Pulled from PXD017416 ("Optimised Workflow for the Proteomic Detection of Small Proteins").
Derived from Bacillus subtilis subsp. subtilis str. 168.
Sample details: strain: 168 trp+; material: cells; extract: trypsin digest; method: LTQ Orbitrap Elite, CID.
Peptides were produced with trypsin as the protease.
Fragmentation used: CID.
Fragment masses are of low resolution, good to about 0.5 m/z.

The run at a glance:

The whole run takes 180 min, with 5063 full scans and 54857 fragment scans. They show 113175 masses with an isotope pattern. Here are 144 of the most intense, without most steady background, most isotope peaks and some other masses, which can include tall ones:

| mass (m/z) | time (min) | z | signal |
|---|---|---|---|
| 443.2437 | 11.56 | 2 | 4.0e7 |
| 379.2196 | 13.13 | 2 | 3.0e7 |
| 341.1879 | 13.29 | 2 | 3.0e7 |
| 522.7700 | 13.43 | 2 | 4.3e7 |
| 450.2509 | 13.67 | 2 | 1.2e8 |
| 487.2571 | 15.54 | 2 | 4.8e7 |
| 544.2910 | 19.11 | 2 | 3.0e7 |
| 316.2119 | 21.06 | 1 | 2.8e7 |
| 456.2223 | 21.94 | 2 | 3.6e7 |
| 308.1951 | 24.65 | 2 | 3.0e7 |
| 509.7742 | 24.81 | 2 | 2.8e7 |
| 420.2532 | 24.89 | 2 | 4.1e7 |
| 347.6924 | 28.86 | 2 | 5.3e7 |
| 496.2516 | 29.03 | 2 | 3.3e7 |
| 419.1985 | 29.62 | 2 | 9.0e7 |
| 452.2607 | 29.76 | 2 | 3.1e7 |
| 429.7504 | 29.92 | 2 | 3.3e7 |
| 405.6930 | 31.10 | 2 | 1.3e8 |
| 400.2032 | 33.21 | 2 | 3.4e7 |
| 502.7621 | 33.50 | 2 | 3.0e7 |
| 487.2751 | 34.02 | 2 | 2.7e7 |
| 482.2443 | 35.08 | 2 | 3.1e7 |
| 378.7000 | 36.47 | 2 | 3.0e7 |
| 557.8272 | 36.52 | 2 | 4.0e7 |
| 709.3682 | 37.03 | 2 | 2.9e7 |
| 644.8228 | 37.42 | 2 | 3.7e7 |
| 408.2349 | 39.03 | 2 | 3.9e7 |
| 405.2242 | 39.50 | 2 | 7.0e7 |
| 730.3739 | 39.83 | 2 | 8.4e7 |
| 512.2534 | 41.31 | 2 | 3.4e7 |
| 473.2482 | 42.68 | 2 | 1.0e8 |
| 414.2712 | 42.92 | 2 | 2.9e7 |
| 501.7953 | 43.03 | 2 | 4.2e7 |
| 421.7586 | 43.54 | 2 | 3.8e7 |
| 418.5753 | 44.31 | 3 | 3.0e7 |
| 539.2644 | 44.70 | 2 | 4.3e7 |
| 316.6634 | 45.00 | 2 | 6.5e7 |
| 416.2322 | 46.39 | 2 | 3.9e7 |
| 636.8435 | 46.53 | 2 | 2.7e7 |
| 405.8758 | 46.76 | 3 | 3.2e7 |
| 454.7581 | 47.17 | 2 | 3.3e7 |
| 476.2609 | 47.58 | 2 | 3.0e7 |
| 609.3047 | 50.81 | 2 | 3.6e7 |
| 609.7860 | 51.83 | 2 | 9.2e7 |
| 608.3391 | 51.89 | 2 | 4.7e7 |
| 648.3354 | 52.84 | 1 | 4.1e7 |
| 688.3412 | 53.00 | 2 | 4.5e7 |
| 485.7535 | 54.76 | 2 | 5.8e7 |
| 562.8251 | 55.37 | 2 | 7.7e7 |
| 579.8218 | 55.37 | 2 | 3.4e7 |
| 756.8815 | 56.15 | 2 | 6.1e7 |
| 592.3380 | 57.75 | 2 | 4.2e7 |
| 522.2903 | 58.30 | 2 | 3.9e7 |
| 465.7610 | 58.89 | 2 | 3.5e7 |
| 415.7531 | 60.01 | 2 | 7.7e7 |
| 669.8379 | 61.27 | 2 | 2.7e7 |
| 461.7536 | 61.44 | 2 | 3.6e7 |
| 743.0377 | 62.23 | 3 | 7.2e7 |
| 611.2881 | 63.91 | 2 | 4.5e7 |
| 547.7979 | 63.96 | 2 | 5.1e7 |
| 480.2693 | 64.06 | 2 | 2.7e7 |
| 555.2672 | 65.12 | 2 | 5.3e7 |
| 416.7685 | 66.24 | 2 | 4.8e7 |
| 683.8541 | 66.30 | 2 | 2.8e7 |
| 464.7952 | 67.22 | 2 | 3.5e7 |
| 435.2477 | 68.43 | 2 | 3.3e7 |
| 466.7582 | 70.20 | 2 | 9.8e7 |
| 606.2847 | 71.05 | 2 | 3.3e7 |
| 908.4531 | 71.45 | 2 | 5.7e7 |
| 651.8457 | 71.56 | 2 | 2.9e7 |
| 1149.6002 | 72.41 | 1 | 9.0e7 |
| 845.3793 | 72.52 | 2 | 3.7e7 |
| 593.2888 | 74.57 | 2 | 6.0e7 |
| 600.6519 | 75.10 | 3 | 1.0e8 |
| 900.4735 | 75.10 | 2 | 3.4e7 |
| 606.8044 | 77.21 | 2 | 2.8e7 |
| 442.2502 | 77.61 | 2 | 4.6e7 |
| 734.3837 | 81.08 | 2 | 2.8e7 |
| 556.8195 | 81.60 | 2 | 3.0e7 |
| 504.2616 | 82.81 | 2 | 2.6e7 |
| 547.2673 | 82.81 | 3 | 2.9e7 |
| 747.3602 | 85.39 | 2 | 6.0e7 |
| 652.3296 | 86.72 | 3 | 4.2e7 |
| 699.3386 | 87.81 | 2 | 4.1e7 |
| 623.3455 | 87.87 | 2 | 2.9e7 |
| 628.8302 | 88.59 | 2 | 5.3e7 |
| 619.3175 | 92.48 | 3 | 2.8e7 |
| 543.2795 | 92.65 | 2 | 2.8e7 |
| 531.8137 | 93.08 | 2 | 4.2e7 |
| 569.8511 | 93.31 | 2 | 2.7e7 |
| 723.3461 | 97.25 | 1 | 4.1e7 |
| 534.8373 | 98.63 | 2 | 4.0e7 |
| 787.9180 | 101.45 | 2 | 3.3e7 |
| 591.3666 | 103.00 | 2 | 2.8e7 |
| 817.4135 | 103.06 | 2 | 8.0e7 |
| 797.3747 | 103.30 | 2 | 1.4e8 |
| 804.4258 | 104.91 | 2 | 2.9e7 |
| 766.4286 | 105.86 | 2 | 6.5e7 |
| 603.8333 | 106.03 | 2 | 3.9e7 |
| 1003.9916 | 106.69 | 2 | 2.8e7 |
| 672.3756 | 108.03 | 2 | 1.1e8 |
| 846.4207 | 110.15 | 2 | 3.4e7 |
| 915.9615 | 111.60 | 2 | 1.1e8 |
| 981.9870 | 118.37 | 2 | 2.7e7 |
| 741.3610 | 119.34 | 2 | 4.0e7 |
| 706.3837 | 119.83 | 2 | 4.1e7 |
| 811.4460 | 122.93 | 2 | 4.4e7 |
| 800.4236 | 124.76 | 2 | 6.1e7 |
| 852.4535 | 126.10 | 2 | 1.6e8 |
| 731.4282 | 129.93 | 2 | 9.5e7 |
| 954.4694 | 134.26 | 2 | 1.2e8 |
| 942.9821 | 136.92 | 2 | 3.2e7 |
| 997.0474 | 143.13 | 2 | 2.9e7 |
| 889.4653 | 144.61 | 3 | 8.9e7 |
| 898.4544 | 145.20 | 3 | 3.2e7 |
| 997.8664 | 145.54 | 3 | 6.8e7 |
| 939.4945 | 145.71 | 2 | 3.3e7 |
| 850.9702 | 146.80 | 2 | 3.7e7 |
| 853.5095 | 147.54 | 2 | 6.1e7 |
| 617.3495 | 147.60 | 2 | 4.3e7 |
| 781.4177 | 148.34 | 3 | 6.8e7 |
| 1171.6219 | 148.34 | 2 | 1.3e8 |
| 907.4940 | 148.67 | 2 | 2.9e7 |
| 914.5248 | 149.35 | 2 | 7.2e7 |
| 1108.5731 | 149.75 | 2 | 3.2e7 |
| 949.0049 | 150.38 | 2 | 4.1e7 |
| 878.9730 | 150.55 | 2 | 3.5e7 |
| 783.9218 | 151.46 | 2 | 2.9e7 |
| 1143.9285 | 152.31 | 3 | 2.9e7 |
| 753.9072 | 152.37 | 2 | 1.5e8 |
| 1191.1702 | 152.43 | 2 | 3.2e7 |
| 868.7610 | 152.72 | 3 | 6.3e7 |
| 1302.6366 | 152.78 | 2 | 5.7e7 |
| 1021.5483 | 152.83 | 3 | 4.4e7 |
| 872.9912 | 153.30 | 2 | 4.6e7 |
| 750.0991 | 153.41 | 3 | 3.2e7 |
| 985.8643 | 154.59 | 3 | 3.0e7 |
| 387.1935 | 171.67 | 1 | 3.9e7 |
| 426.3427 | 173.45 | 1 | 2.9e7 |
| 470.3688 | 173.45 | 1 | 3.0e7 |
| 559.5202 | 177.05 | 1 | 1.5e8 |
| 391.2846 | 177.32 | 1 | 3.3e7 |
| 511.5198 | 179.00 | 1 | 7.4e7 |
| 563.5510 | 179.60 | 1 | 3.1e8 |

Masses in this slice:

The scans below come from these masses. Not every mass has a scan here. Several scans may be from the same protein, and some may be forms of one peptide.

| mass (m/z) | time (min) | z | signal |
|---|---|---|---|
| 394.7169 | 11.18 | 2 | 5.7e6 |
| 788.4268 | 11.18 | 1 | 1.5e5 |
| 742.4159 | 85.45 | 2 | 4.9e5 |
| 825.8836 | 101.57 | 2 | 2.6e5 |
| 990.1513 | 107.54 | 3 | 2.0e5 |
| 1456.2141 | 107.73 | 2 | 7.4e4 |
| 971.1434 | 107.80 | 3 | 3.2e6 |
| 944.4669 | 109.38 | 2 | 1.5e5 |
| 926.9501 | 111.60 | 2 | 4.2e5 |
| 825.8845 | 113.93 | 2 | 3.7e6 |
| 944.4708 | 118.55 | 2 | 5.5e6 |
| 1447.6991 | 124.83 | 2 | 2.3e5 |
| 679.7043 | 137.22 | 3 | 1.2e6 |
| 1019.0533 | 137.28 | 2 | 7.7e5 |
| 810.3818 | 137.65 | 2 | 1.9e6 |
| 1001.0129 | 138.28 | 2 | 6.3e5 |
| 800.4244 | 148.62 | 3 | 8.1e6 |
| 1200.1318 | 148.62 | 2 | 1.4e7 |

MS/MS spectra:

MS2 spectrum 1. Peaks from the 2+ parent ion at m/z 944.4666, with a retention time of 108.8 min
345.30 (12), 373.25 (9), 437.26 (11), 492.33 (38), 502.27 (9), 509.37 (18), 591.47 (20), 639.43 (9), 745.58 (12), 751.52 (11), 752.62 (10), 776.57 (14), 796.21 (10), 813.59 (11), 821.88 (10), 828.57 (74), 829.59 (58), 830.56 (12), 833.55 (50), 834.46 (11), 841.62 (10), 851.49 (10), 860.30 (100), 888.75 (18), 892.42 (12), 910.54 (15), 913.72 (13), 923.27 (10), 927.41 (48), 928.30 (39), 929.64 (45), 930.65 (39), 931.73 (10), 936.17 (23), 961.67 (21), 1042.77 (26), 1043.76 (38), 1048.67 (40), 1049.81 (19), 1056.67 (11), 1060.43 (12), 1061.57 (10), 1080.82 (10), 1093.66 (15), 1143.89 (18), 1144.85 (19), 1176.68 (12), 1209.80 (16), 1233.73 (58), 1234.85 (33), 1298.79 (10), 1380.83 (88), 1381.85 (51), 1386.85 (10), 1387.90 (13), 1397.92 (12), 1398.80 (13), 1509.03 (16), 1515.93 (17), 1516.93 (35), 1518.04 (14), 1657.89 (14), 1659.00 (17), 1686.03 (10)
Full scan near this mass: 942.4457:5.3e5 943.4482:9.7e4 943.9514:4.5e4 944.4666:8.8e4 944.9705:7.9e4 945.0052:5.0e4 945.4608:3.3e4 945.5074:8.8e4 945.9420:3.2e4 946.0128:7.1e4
Peptide: (+57.02)-WEEGGETLTPSLDLVGK - 35%
Peak annotations:
  345.30 a2
  373.25 b2
  502.27 b3
  745.58 b6
  828.57 y8
  929.64 y9
  1042.77 y10
  1060.43 b9
  1061.57 b9+i
  1143.89 y11
  1386.85 y14
  1515.93 y15

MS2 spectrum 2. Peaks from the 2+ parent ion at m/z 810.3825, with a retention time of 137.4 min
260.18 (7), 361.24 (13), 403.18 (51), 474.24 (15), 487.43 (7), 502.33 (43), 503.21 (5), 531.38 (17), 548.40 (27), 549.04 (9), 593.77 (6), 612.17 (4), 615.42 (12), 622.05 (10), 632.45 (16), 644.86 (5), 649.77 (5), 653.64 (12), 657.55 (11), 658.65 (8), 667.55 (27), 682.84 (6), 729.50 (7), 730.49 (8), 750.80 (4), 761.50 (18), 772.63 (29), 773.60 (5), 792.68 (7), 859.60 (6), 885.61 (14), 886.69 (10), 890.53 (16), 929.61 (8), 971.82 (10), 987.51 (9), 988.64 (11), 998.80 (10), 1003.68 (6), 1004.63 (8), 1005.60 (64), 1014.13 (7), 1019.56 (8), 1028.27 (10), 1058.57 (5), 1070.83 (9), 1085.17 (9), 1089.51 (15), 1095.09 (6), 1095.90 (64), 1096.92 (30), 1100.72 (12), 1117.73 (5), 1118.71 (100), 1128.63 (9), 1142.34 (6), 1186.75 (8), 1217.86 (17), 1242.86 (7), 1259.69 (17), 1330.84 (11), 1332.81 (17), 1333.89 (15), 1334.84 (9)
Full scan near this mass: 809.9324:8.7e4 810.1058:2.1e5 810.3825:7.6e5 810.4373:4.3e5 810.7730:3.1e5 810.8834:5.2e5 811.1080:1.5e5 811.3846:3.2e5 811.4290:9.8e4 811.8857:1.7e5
Peptide: (+26.02)-NFDVLDEETGLADR - 90%
Peak annotations:
  260.18 a2
  361.24 y3
  403.18 b3
  474.24 y4 or a4
  502.33 b4
  503.21 b4+i
  531.38 y5
  615.42 b5
  632.45 y6
  730.49 b6
  761.50 y7
  859.60 b7
  890.53 y8
  987.51 y9-H2O
  1005.60 y9
  1089.51 b9
  1100.72 y10-H2O
  1118.71 y10
  1128.63 b10-H2O
  1259.69 b11
  1330.84 b12
  1332.81 y12
  1333.89 y12+i

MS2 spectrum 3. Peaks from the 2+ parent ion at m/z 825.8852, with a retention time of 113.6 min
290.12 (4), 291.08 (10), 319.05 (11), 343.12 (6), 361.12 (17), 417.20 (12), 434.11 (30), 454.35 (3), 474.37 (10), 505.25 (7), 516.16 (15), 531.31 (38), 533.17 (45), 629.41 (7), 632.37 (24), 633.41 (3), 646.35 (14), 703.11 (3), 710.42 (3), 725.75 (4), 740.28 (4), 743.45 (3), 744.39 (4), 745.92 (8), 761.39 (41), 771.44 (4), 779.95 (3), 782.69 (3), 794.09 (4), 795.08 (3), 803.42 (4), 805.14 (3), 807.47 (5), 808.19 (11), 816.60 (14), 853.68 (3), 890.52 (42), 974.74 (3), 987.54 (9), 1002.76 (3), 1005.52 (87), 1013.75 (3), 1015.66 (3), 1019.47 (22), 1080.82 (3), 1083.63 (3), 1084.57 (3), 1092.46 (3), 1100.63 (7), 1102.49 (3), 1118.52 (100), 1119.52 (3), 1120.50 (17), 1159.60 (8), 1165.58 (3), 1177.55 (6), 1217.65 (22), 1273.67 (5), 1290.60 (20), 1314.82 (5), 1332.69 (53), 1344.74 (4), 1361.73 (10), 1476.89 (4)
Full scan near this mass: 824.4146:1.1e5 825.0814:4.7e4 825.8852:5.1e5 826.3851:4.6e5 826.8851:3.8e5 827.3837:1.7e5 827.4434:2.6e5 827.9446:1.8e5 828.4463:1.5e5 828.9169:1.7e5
Compared with scan 2, this peptide measures about 31.01 Da heavier. Recurring here: scan 2's y3, y5, y6, y8, y9, y10 and y12. Shifted by that mass: scan 2's b3 to 434.11, b4 to 533.17, b5 to 646.35, b9 to 1120.50, b11 to 1290.60.
Peptide: (+57.02)-NFDVLDEETGLADR - 85%
Peak annotations:
  290.12 y2
  291.08 a2
  319.05 b2
  343.12 y3-H2O
  361.12 y3
  417.20 b3-NH3
  434.11 b3
  474.37 y4
  505.25 a4
  516.16 b4-NH3
  531.31 y5
  533.17 b4
  629.41 b5-NH3
  632.37 y6
  633.41 y6+i
  646.35 b5
  740.28 y13^2
  761.39 y7 or b6
  890.52 y8
  987.54 y9-H2O
  1005.52 y9
  1019.47 b8
  1100.63 y10-H2O
  1102.49 b9-H2O
  1118.52 y10
  1119.52 y10+i
  1120.50 b9
  1159.60 b10-H2O
  1177.55 b10
  1217.65 y11
  1273.67 b11-NH3
  1290.60 b11
  1332.69 y12
  1344.74 b12-NH3
  1361.73 b12

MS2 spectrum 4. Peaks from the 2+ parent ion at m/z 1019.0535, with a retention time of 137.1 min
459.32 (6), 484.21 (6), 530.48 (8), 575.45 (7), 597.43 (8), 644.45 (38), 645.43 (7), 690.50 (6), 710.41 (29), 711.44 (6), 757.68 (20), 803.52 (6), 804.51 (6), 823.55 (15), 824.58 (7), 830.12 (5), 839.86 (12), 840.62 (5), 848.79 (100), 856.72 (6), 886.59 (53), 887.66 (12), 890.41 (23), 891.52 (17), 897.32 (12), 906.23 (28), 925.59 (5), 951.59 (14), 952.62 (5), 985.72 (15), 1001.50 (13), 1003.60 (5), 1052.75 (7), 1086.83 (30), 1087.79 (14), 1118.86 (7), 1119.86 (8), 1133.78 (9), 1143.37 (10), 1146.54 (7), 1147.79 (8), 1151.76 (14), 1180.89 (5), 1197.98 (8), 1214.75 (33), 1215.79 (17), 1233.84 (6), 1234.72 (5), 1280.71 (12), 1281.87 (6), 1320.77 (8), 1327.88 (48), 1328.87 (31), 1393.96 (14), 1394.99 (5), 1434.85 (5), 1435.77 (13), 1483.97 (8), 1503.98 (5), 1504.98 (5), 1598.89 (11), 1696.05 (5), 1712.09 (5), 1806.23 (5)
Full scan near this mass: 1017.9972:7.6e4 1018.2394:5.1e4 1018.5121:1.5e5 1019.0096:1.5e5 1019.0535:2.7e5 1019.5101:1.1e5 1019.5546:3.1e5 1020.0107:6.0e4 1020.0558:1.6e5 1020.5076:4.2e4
Peptide: IIDPDGVIQTVEINAGGIGR - 99%
Peak annotations:
  459.32 y5
  530.48 y6
  644.45 y7
  645.43 y7+i
  710.41 b7
  711.44 b7+i
  757.68 y8
  823.55 b8
  824.58 b8+i
  848.79 y17^2
  886.59 y9
  887.66 y9+i
  897.32 y18-H2O^2
  906.23 y18^2
  951.59 b9
  952.62 b9+i
  985.72 y10
  1052.75 b10
  1086.83 y11
  1087.79 y11+i
  1133.78 b11-H2O
  1151.76 b11
  1214.75 y12
  1215.79 y12+i
  1280.71 b12
  1281.87 b12+i
  1327.88 y13
  1328.87 y13+i
  1393.96 b13
  1394.99 b13+i
  1483.97 y15
  1598.89 y16
  1696.05 y17
  1806.23 b18

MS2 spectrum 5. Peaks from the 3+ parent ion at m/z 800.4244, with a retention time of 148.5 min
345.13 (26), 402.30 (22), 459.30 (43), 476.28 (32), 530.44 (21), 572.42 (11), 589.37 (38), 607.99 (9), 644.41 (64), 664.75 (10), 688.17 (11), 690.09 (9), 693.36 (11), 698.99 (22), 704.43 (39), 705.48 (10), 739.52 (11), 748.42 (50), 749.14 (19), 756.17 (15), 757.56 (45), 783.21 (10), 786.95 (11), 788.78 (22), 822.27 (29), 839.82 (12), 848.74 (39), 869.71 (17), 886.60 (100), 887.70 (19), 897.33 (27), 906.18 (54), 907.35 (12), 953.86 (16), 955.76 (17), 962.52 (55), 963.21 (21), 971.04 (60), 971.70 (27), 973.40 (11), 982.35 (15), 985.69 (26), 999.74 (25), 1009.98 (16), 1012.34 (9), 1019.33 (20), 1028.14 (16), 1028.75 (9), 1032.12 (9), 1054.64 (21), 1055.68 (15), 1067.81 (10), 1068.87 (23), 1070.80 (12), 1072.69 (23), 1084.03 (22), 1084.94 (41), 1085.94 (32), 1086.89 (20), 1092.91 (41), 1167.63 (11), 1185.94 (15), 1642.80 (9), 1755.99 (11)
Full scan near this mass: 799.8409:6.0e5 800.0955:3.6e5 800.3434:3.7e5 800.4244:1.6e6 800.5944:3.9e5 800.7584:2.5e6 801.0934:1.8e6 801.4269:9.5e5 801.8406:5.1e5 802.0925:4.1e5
Relative to scan 4, this peptide measures about 362.16 Da heavier. Shared peaks include scan 4's y5, y6, y7, y9, y10, y17^2 and y18^2. Shifted by that mass: scan 4's b7 to 1072.69 (b10 here), b12 to 1642.80 (b15 here), b13 to 1755.99 (b16 here).
Peptide: (+57.02)-GTFIIDPDGVIQTVEINAGGIGR - 65%
Peak annotations:
  345.13 y3 or b3-H2O
  402.30 y4
  459.30 y5
  476.28 b4
  530.44 y6
  589.37 b5
  607.99 y12^2
  644.41 y7
  664.75 y13^2
  698.99 b13-H2O^2
  704.43 b6
  705.48 b6+i
  739.52 y8-H2O
  748.42 b14-H2O^2
  757.56 y8 or b14^2
  822.27 b15^2
  848.74 y17^2
  869.71 b16-H2O^2
  886.60 y9
  887.70 y9+i
  906.18 y18^2
  962.52 y19^2
  971.04 b18^2
  973.40 b9
  985.69 y10
  999.74 b19^2
  1019.33 y20^2 or b20-H2O^2
  1028.14 b20^2
  1054.64 b10-H2O
  1055.68 b10-H2O+i
  1072.69 b10
  1084.94 b21^2
  1092.91 y21^2
  1167.63 b11-H2O
  1642.80 b15
  1755.99 b16

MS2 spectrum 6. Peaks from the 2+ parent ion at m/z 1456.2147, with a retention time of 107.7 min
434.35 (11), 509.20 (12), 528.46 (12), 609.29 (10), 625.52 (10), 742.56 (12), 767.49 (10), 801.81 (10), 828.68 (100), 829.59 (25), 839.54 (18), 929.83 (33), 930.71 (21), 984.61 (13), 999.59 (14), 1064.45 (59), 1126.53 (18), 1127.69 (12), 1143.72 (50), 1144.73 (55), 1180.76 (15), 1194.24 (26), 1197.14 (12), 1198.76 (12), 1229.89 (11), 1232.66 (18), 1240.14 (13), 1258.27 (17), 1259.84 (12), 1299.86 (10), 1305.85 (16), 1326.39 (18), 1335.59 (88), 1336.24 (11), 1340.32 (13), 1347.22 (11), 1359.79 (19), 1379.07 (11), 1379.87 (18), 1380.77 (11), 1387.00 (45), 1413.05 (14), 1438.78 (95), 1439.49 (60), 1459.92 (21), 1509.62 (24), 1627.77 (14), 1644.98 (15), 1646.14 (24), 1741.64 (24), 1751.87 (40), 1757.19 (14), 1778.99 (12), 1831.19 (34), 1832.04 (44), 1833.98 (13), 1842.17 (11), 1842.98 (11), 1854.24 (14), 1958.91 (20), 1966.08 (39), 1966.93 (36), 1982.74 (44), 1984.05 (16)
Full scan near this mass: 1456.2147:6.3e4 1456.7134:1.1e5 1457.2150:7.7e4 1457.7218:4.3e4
Peptide: QNPGEVC(+57.02)PAKWEEGGETLTPSLDLVGK - 90%
Peak annotations:
  509.20 b5-NH3
  625.52 b6
  767.49 b7-H2O
  828.68 y8
  829.59 y8+i
  929.83 y9
  930.71 y9+i
  1064.45 y20^2
  1143.72 y11
  1258.27 y23^2
  1335.59 y25^2
  1379.87 b12-NH3
  1380.77 b12-NH3+i
  1387.00 y14
  1644.98 y16
  1751.87 b16-NH3
  1831.19 y17
  1832.04 y17+i
  1966.08 b18-NH3
  1966.93 b18-NH3+i

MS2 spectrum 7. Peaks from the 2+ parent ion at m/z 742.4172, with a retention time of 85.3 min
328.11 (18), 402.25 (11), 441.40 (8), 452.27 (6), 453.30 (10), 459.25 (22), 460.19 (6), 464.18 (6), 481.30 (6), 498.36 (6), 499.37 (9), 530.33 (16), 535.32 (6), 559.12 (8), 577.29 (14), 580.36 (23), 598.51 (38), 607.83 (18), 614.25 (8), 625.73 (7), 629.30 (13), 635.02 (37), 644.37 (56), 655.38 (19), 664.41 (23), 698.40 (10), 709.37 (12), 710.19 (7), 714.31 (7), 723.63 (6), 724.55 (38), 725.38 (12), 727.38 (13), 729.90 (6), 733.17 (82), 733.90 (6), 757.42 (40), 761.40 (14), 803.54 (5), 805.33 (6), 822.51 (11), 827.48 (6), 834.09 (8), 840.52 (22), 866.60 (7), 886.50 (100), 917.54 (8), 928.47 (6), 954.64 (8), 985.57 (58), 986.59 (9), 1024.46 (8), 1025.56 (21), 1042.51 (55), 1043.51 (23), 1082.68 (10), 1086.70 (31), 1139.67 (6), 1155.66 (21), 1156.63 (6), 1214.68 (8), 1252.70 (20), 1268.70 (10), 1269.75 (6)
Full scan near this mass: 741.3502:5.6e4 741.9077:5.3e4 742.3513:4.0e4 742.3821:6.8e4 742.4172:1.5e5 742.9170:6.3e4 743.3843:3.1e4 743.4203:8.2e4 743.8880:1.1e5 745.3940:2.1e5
Compared with scan 4, the neutral mass is about 553.27 Da lighter. The peaks in common include that scan's y5, y6, y7, y8, y9, y10, y11 and y12. Shifted by that mass: scan 4's b10 to 499.37 (b5 here), b11 to 598.51 (b6 here), b12 to 727.38 (b7 here), b13 to 840.52 (b8 here), b18 to 1252.70 (b13 here).
Peptide: GVIQTVEINAGGIGR - 99%
Peak annotations:
  402.25 y4
  441.40 y5-H2O
  459.25 y5
  460.19 y5+i
  481.30 b5-H2O
  499.37 b5
  530.33 y6
  580.36 b6-H2O
  598.51 b6
  607.83 y12^2
  644.37 y7
  664.41 y13^2
  709.37 b7-H2O
  727.38 b7
  733.17 precursor-H2O^2
  757.42 y8
  822.51 b8-H2O
  840.52 b8
  886.50 y9
  954.64 b9
  985.57 y10
  986.59 y10+i
  1025.56 b10
  1082.68 b11
  1086.70 y11
  1139.67 b12
  1214.68 y12
  1252.70 b13

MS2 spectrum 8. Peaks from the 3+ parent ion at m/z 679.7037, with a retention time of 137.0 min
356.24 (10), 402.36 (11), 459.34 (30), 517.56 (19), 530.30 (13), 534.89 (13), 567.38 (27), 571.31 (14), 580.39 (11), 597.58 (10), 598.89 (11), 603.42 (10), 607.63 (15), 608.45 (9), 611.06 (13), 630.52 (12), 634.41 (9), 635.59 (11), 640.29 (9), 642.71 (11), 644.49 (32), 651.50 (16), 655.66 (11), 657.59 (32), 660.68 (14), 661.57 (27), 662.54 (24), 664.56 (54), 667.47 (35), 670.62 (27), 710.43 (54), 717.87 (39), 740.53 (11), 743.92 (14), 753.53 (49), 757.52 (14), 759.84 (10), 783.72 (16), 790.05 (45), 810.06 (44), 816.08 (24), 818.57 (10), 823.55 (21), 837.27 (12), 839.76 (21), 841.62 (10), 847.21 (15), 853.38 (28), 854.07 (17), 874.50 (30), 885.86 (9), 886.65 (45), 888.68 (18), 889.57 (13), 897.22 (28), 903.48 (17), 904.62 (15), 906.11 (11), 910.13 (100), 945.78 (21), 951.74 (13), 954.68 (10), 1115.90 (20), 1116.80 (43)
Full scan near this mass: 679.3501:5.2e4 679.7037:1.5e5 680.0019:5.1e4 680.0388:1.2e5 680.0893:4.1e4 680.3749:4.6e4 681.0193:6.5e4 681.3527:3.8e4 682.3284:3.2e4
Same neutral mass as scan 4, in a different charge state and at about the same time. Shared peaks include scan 4's b7, b8, y5, y6, y7, y8, y9 and y18^2.
Peptide: IIDPDGVIQTVEINAGGIGR - 99%
Peak annotations:
  402.36 y4
  459.34 y5
  530.30 y6
  644.49 y7
  664.56 y13^2
  710.43 b7
  740.53 y8-NH3
  757.52 y8
  790.05 b15^2
  818.57 b16^2
  823.55 b8
  847.21 b17^2
  886.65 y9
  903.48 b18^2
  906.11 y18^2

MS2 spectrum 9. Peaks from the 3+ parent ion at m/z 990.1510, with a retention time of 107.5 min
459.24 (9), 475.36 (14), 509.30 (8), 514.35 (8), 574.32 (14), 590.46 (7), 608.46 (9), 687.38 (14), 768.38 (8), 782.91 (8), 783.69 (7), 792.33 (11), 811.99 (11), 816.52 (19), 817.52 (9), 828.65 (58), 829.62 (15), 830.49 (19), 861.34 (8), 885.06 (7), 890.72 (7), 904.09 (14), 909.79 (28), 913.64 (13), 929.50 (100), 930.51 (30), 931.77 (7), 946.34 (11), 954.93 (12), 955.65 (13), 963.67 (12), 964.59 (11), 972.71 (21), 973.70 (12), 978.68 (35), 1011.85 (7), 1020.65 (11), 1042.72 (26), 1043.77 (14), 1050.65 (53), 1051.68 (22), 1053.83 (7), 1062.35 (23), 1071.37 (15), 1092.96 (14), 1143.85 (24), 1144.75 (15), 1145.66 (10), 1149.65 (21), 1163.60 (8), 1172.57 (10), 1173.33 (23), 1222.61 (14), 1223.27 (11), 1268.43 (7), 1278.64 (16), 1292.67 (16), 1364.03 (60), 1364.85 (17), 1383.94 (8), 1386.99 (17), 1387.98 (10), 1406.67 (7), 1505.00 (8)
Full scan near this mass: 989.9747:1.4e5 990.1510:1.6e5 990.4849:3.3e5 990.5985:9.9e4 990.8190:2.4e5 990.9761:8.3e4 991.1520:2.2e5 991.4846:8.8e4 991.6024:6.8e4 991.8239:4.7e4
Peptide: QNPGEVC(+57.02)PAKWEE(+57.02)GGETLTPSLDLVGK - 10% / QNPGEVC(+57.02)PAKWE(+57.02)EGGETLTPSLDLVGK - 10% / QNPGEVC(+57.02)PAKWEEGGE(+57.02)TLTPSLDLVGK - 10% / QNPGEVC(+57.02)PAK(+57.02)WEEGGETLTPSLDLVGK - 10%
Peak annotations for the first candidate:
  509.30 b5-NH3
  514.35 y5-NH3
  608.46 b6-NH3
  768.38 b7-NH3
  792.33 b13^2
  828.65 y8
  829.62 y8+i
  909.79 y25^3
  913.64 b16^2
  929.50 y9
  930.51 y9+i
  1020.65 b18^2
  1042.72 y10
  1043.77 y10+i
  1062.35 b19-H2O^2
  1071.37 b19^2
  1092.96 y20^2
  1143.85 y11
  1144.75 y11+i
  1172.57 y21^2
  1222.61 y22^2
  1268.43 b23-H2O^2
  1364.03 y25^2
  1386.99 y14
  1387.98 y14+i

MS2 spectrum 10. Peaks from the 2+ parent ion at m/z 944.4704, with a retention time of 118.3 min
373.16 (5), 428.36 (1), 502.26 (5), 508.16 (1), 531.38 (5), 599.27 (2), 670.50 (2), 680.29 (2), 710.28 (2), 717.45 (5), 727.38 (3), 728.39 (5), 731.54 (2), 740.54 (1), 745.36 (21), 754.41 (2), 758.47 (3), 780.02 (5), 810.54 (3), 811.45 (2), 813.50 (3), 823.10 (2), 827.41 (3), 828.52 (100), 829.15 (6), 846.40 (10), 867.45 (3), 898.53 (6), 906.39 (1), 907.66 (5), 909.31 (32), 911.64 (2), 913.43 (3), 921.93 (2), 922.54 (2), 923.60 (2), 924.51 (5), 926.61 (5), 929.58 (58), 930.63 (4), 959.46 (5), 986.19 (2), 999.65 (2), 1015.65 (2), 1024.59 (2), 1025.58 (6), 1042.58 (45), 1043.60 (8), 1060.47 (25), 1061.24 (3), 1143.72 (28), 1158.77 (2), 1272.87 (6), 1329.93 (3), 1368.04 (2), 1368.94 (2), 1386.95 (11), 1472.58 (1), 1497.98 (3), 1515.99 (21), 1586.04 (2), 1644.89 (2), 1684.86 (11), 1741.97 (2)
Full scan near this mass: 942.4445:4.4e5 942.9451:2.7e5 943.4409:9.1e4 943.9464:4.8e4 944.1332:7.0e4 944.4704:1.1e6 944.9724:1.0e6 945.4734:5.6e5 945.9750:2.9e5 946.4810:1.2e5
Against scan 6, this peptide measures about 1023.49 Da lighter. Recurring here: scan 6's y8, y9, y11, y14 and y16.
Peptide: (+57.02)-WEEGGETLTPSLDLVGK - 85%
Peak annotations:
  373.16 b2
  502.26 b3
  531.38 y5
  717.45 a6
  727.38 b6-H2O
  731.54 y7
  745.36 b6
  758.47 y15^2
  810.54 y8-H2O
  828.52 y8
  846.40 b7
  929.58 y9
  930.63 y9+i
  959.46 b8
  1024.59 y10-H2O
  1025.58 y10-NH3
  1042.58 y10
  1043.60 y10+i
  1060.47 b9
  1143.72 y11
  1272.87 y12
  1386.95 y14
  1497.98 y15-H2O
  1515.99 y15
  1644.89 y16
  1684.86 b15
  1741.97 b16

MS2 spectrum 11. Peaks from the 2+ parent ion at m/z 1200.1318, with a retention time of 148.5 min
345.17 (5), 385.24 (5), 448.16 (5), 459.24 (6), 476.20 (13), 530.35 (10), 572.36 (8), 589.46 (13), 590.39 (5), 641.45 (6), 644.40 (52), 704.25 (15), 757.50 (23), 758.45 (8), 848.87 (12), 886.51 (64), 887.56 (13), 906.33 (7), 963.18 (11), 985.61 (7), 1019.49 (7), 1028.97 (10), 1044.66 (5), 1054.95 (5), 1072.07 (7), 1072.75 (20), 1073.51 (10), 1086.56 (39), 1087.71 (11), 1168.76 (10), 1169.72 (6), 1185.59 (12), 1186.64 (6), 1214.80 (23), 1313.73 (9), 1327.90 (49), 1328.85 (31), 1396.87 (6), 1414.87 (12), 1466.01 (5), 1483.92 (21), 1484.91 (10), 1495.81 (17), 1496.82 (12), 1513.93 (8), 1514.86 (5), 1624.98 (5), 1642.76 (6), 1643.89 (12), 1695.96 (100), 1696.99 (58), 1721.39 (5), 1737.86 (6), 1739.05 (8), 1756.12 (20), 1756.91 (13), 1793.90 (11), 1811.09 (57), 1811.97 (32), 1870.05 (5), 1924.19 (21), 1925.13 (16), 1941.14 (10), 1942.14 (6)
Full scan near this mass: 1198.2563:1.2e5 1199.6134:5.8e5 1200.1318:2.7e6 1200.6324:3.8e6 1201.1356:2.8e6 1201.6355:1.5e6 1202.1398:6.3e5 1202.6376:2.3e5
Relative to scan 4, the neutral mass is about 362.16 Da heavier. Recurring here: that scan's y10, y11, y12, y13, y15, y17, y17^2 and y18^2. Moved by the same mass: that scan's b7 to 1072.75 (b10 here), b8 to 1185.59 (b11 here), b9 to 1313.73 (b12 here), b10 to 1414.87 (b13 here), b11 to 1513.93 (b14 here).
Peptide: (+57.02)-GTFIIDPDGVIQTVEINAGGIGR - 60%
Peak annotations:
  385.24 y4-NH3
  448.16 a4
  459.24 y5
  476.20 b4
  530.35 y6
  589.46 b5
  590.39 b5+i
  644.40 y7
  704.25 b6
  757.50 y8
  758.45 y8+i
  848.87 y17^2
  886.51 y9
  887.56 y9+i
  906.33 y18^2
  985.61 y10
  1019.49 y20^2
  1044.66 a10
  1072.75 b10
  1086.56 y11
  1087.71 y11+i
  1185.59 b11
  1186.64 b11+i
  1214.80 y12
  1313.73 b12
  1327.90 y13
  1328.85 y13+i
  1396.87 b13-H2O
  1414.87 b13
  1466.01 y15-H2O
  1483.92 y15
  1484.91 y15+i
  1495.81 b14-H2O
  1513.93 b14
  1514.86 b14+i
  1624.98 b15-H2O
  1642.76 b15
  1695.96 y17
  1696.99 y17+i
  1737.86 b16-H2O
  1739.05 b16-NH3
  1756.12 b16
  1793.90 y18-NH3
  1811.09 y18
  1811.97 y18+i
  1870.05 b17
  1924.19 y19
  1925.13 y19+i
  1941.14 b18
  1942.14 b18+i

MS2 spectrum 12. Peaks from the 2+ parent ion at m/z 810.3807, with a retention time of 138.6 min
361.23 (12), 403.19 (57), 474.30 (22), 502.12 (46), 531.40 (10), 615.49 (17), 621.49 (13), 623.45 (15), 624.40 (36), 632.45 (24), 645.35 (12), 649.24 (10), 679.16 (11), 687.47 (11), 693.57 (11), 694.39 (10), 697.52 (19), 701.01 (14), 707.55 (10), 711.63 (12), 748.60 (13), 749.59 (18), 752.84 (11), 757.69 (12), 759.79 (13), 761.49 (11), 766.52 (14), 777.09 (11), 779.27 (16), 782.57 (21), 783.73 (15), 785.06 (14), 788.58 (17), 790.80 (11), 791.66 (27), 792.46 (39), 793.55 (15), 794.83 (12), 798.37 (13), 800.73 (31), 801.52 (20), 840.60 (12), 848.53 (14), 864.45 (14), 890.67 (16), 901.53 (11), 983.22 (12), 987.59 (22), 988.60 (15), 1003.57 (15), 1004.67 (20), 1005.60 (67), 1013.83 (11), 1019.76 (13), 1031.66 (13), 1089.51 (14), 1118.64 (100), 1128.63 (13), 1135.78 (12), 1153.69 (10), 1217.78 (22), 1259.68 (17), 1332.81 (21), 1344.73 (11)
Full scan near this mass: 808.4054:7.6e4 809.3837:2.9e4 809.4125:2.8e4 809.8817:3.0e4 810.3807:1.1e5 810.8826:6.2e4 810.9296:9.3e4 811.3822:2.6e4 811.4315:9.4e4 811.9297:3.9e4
Same precursor as scan 2. The peaks in common include that scan's y3, y5, y6, y7, y8, y9, y10 and y12.
Peptide: (+26.02)-NFDVLDEETGLADR - 90%
Peak annotations:
  361.23 y3
  403.19 b3
  474.30 y4
  502.12 b4
  531.40 y5
  615.49 b5
  632.45 y6
  761.49 y7
  890.67 y8
  987.59 y9-H2O
  1005.60 y9
  1089.51 b9
  1118.64 y10
  1128.63 b10-H2O
  1217.78 y11
  1259.68 b11
  1332.81 y12

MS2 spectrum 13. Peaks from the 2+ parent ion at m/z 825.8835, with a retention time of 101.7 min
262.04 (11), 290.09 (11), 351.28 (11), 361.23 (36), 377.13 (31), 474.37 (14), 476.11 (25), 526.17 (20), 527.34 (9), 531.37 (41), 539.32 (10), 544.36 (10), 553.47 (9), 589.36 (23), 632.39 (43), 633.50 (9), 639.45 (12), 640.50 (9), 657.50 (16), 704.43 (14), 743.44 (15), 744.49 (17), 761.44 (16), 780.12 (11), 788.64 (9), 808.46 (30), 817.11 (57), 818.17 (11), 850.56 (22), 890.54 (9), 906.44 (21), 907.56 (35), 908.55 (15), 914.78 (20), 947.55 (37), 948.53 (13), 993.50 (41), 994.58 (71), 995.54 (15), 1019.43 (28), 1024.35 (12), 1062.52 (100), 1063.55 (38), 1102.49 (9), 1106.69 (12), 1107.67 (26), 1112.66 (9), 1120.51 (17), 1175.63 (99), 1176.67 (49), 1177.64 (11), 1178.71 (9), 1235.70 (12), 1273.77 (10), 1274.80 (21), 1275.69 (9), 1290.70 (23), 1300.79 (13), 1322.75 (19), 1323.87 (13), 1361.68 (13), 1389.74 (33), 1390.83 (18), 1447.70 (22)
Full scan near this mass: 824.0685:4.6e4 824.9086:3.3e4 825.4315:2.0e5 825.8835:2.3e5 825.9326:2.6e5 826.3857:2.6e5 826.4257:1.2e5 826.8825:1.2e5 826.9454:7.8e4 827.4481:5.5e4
The same precursor as scan 3, but 12 min earlier. A modification may sit on another residue here, which would move the fragments between the two sites. Recurring here: scan 3's b9, b11, b12, y2, y3, y4, y5 and y6.
Peptide: NFDVLDE(+57.02)ETGLADR - 75%
Peak annotations:
  262.04 b2
  290.09 y2
  361.23 y3
  377.13 b3
  474.37 y4
  531.37 y5
  589.36 b5
  632.39 y6
  633.50 y6+i
  704.43 b6
  743.44 y7-H2O
  761.44 y7
  817.11 precursor-H2O^2
  890.54 b7
  947.55 y8
  948.53 y8+i
  1019.43 b8
  1062.52 y9
  1063.55 y9+i
  1102.49 b9-H2O
  1120.51 b9
  1175.63 y10
  1176.67 y10+i
  1274.80 y11
  1275.69 y11+i
  1290.70 b11
  1361.68 b12
  1389.74 y12
  1390.83 y12+i

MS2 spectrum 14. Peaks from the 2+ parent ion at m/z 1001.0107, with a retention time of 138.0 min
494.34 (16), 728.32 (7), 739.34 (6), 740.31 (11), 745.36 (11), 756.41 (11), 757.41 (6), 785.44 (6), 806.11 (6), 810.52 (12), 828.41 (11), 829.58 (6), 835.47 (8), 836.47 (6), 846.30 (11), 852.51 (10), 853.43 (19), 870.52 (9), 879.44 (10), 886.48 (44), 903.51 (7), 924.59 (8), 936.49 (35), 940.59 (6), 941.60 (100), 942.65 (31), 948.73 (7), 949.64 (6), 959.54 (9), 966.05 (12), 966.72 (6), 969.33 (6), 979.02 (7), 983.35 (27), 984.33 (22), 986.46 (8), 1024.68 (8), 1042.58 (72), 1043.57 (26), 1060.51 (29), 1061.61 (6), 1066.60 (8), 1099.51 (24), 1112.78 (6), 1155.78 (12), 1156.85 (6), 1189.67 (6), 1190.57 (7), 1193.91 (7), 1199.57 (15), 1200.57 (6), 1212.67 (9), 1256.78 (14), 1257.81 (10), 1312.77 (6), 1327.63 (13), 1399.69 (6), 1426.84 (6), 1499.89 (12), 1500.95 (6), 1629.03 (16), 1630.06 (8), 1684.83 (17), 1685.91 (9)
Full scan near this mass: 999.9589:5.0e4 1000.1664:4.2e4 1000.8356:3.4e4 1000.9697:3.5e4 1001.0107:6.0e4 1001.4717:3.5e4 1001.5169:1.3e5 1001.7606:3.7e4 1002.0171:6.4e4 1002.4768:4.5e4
Relative to scan 10, the neutral mass is about 113.08 Da heavier. Shared peaks include scan 10's b6, b7, b8, b9 and b15. Shifted by that mass: scan 10's y8 to 941.60 (y9 here), y9 to 1042.58 (y10 here), y10 to 1155.78 (y11 here), y11 to 1256.78 (y12 here), y14 to 1499.89 (y15 here).
Peptide: (+57.02)-WEEGGETLTPSLDLVGKI - 70%
Peak annotations:
  728.32 b6-NH3
  745.36 b6
  806.11 y16-H2O^2
  828.41 b7-H2O
  829.58 b7-H2O+i
  846.30 b7
  870.52 y17-H2O^2
  879.44 y17^2
  924.59 y9-NH3
  941.60 y9
  942.65 y9+i
  959.54 b8
  1024.68 y10-H2O
  1042.58 y10
  1043.57 y10+i
  1060.51 b9
  1061.61 b9+i
  1155.78 y11
  1156.85 y11+i
  1256.78 y12
  1257.81 y12+i
  1499.89 y15
  1500.95 y15+i
  1629.03 y16
  1630.06 y16+i
  1684.83 b15
  1685.91 b15+i

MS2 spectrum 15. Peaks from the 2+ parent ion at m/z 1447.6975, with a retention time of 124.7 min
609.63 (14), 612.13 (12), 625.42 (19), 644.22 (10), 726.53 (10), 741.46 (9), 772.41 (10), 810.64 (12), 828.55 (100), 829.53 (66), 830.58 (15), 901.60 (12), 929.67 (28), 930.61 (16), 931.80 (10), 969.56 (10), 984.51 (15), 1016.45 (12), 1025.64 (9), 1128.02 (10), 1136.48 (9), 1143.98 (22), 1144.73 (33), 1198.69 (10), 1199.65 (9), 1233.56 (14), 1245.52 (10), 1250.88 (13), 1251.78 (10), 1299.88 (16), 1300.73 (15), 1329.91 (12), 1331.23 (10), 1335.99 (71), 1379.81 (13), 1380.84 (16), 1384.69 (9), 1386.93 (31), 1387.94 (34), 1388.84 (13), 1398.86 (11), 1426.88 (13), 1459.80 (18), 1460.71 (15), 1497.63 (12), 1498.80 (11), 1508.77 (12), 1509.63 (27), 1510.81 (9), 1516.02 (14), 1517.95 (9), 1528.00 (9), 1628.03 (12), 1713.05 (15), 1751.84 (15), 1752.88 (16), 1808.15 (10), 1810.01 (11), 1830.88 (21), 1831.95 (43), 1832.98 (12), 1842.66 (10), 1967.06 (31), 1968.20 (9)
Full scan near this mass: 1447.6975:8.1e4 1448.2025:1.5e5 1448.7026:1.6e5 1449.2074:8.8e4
Relative to scan 6, the neutral mass is about 17.03 Da lighter. Shared peaks include that scan's y8, y9, y11, y14 and y17.
Peptide: (-17.03)-QNPGEVC(+57.02)PAKWEEGGETLTPSLDLVGK - 90%
Peak annotations:
  810.64 y8-H2O
  828.55 y8
  829.53 y8+i
  929.67 y9
  930.61 y9+i
  1143.98 y11
  1233.56 b11-NH3
  1250.88 b11
  1251.78 b11+i
  1329.91 y13
  1379.81 b12
  1386.93 y14
  1508.77 b13
  1516.02 y15
  1628.03 y16-NH3
  1751.84 b16
  1752.88 b16+i
  1830.88 y17

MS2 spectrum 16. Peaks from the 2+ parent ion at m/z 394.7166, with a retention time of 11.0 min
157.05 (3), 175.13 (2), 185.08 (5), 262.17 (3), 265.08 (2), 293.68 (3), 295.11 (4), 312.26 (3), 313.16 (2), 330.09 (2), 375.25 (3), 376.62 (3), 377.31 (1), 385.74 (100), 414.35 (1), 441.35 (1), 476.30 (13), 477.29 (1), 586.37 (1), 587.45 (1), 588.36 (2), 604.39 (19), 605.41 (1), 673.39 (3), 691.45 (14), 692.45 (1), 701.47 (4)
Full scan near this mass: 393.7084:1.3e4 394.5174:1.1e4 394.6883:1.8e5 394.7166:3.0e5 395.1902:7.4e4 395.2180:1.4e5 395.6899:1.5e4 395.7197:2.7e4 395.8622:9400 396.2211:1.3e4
Peptide: PSQTISR - 99%
Peak annotations:
  175.13 y1
  185.08 b2
  262.17 y2
  293.68 y5-H2O^2
  295.11 b3-H2O
  313.16 b3
  375.25 y3
  385.74 precursor-H2O^2
  476.30 y4
  477.29 y4+i
  604.39 y5
  605.41 y5+i
  673.39 y6-H2O
  691.45 y6
  692.45 y6+i

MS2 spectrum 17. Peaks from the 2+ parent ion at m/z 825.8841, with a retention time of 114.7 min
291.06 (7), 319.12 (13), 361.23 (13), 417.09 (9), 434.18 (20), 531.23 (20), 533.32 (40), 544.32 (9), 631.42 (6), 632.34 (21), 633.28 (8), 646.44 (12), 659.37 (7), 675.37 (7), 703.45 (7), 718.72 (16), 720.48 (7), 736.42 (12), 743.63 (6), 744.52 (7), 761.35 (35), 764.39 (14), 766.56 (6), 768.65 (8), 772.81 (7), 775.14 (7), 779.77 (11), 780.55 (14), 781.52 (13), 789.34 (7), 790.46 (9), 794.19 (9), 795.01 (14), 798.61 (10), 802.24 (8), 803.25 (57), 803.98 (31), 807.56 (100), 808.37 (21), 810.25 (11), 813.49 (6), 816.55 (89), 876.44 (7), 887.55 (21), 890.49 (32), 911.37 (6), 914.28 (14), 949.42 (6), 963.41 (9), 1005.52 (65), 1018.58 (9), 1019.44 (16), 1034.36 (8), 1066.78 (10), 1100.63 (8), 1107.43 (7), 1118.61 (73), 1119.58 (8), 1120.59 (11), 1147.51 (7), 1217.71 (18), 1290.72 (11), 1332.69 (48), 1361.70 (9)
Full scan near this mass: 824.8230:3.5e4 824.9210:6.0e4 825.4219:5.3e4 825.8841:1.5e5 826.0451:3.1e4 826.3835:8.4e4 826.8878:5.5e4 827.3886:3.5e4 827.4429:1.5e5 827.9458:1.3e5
The same precursor as scan 3. Shared peaks include scan 3's y3, y5, y6, y8, y9, y10, y11 and y12.
Peptide: (+57.02)-NFDVLDEETGLADR - 70%
Peak annotations:
  291.06 a2
  319.12 b2
  361.23 y3
  417.09 b3-NH3
  434.18 b3
  531.23 y5
  533.32 b4
  632.34 y6
  633.28 y6+i
  646.44 b5
  761.35 b6 or y7
  816.55 precursor-H2O^2
  890.49 y8
  1005.52 y9
  1019.44 b8
  1100.63 y10-H2O
  1118.61 y10
  1119.58 y10+i
  1120.59 b9
  1217.71 y11
  1290.72 b11
  1332.69 y12
  1361.70 b12

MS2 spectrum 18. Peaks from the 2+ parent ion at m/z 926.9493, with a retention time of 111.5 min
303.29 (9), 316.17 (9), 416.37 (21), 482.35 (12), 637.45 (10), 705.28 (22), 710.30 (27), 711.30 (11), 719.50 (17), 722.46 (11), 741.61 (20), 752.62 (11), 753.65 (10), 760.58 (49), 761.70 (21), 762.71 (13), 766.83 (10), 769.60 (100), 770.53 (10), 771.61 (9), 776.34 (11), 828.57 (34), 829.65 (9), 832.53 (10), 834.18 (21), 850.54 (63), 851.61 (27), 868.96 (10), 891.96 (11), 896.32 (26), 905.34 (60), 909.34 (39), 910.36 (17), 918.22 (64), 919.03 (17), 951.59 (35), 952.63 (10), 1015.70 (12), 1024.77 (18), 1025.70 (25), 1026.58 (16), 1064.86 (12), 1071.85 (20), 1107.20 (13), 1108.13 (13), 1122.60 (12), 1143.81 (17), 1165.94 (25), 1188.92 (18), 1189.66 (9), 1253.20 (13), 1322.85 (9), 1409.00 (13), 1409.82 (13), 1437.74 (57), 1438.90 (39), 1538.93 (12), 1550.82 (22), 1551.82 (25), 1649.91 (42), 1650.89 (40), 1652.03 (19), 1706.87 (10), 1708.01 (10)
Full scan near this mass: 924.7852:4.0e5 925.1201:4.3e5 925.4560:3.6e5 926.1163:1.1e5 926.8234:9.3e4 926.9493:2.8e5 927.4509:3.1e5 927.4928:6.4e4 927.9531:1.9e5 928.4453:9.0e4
Compared with scan 10, this peptide measures about 35.04 Da lighter. Shared peaks include that scan's y8 and y11. Moved by the same mass: scan 10's b6 to 710.30, b15 to 1649.91, b16 to 1706.87.
Peptide: WEEGGETLTPSLDLVGK with a sodium ion in place of a proton (+21.982 Da) (unlocalised) - 90%
Peak annotations:
  303.29 y3
  316.17 b2
  416.37 y4
  710.30 b6
  711.30 b6+i
  760.58 y15-H2O^2
  769.60 y15^2
  828.57 y8
  829.65 y8+i
  834.18 y16^2
  918.22 precursor-H2O^2
  1122.60 b10
  1143.81 y11
  1437.74 b13
  1438.90 b13+i
  1550.82 b14
  1551.82 b14+i
  1649.91 b15
  1650.89 b15+i
  1706.87 b16
  1708.01 b16+i

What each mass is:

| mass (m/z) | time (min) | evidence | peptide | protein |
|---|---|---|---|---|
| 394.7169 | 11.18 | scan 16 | PSQTISR | ahpC |
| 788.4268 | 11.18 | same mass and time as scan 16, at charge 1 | PSQTISR | ahpC |
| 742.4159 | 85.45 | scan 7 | GVIQTVEINAGGIGR | ahpC |
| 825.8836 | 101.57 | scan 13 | NFDVLDE(+57.02)ETGLADR (uncertain) | ahpC, if the peptide is right |
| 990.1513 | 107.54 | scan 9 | QNPGEVC(+57.02)PAKWEE(+57.02)GGETLTPSLDLVGK (only a guess) | ahpC, if the peptide is right |
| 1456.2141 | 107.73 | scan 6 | QNPGEVC(+57.02)PAKWEEGGETLTPSLDLVGK | ahpC |
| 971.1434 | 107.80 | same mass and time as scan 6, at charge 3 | QNPGEVC(+57.02)PAKWEEGGETLTPSLDLVGK | ahpC |
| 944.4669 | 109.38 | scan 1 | (+57.02)-WEEGGETLTPSLDLVGK (only a guess) | ahpC, if the peptide is right |
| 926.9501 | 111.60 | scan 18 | WEEGGETLTPSLDLVGK with a sodium ion in place of a proton (+21.982 Da) (unlocalised) | ahpC |
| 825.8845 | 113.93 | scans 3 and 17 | (+57.02)-NFDVLDEETGLADR | ahpC |
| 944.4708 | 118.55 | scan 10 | (+57.02)-WEEGGETLTPSLDLVGK | ahpC |
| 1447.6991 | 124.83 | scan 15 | (-17.03)-QNPGEVC(+57.02)PAKWEEGGETLTPSLDLVGK | ahpC |
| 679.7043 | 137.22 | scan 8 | IIDPDGVIQTVEINAGGIGR | ahpC |
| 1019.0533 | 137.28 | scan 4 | IIDPDGVIQTVEINAGGIGR | ahpC |
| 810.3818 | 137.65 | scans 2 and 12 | (+26.02)-NFDVLDEETGLADR | ahpC |
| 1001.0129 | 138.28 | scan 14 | (+57.02)-WEEGGETLTPSLDLVGKI (uncertain) | ahpC, if the peptide is right |
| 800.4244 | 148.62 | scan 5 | (+57.02)-GTFIIDPDGVIQTVEINAGGIGR (uncertain) | ahpC, if the peptide is right |
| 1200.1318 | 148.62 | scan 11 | (+57.02)-GTFIIDPDGVIQTVEINAGGIGR (uncertain) | ahpC, if the peptide is right |

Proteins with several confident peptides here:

- Scans 2, 3, 4, 6, 7, 8, 10, 12, 15, 16 and 18: 6 peptides of Alkyl hydroperoxide reductase C (ahpC, P80239). These scans cover residues 100-120, 124-143 and 160-186 of its 187 residues. Scans 1, 5, 9, 11, 13, 14 and 17 may belong here too.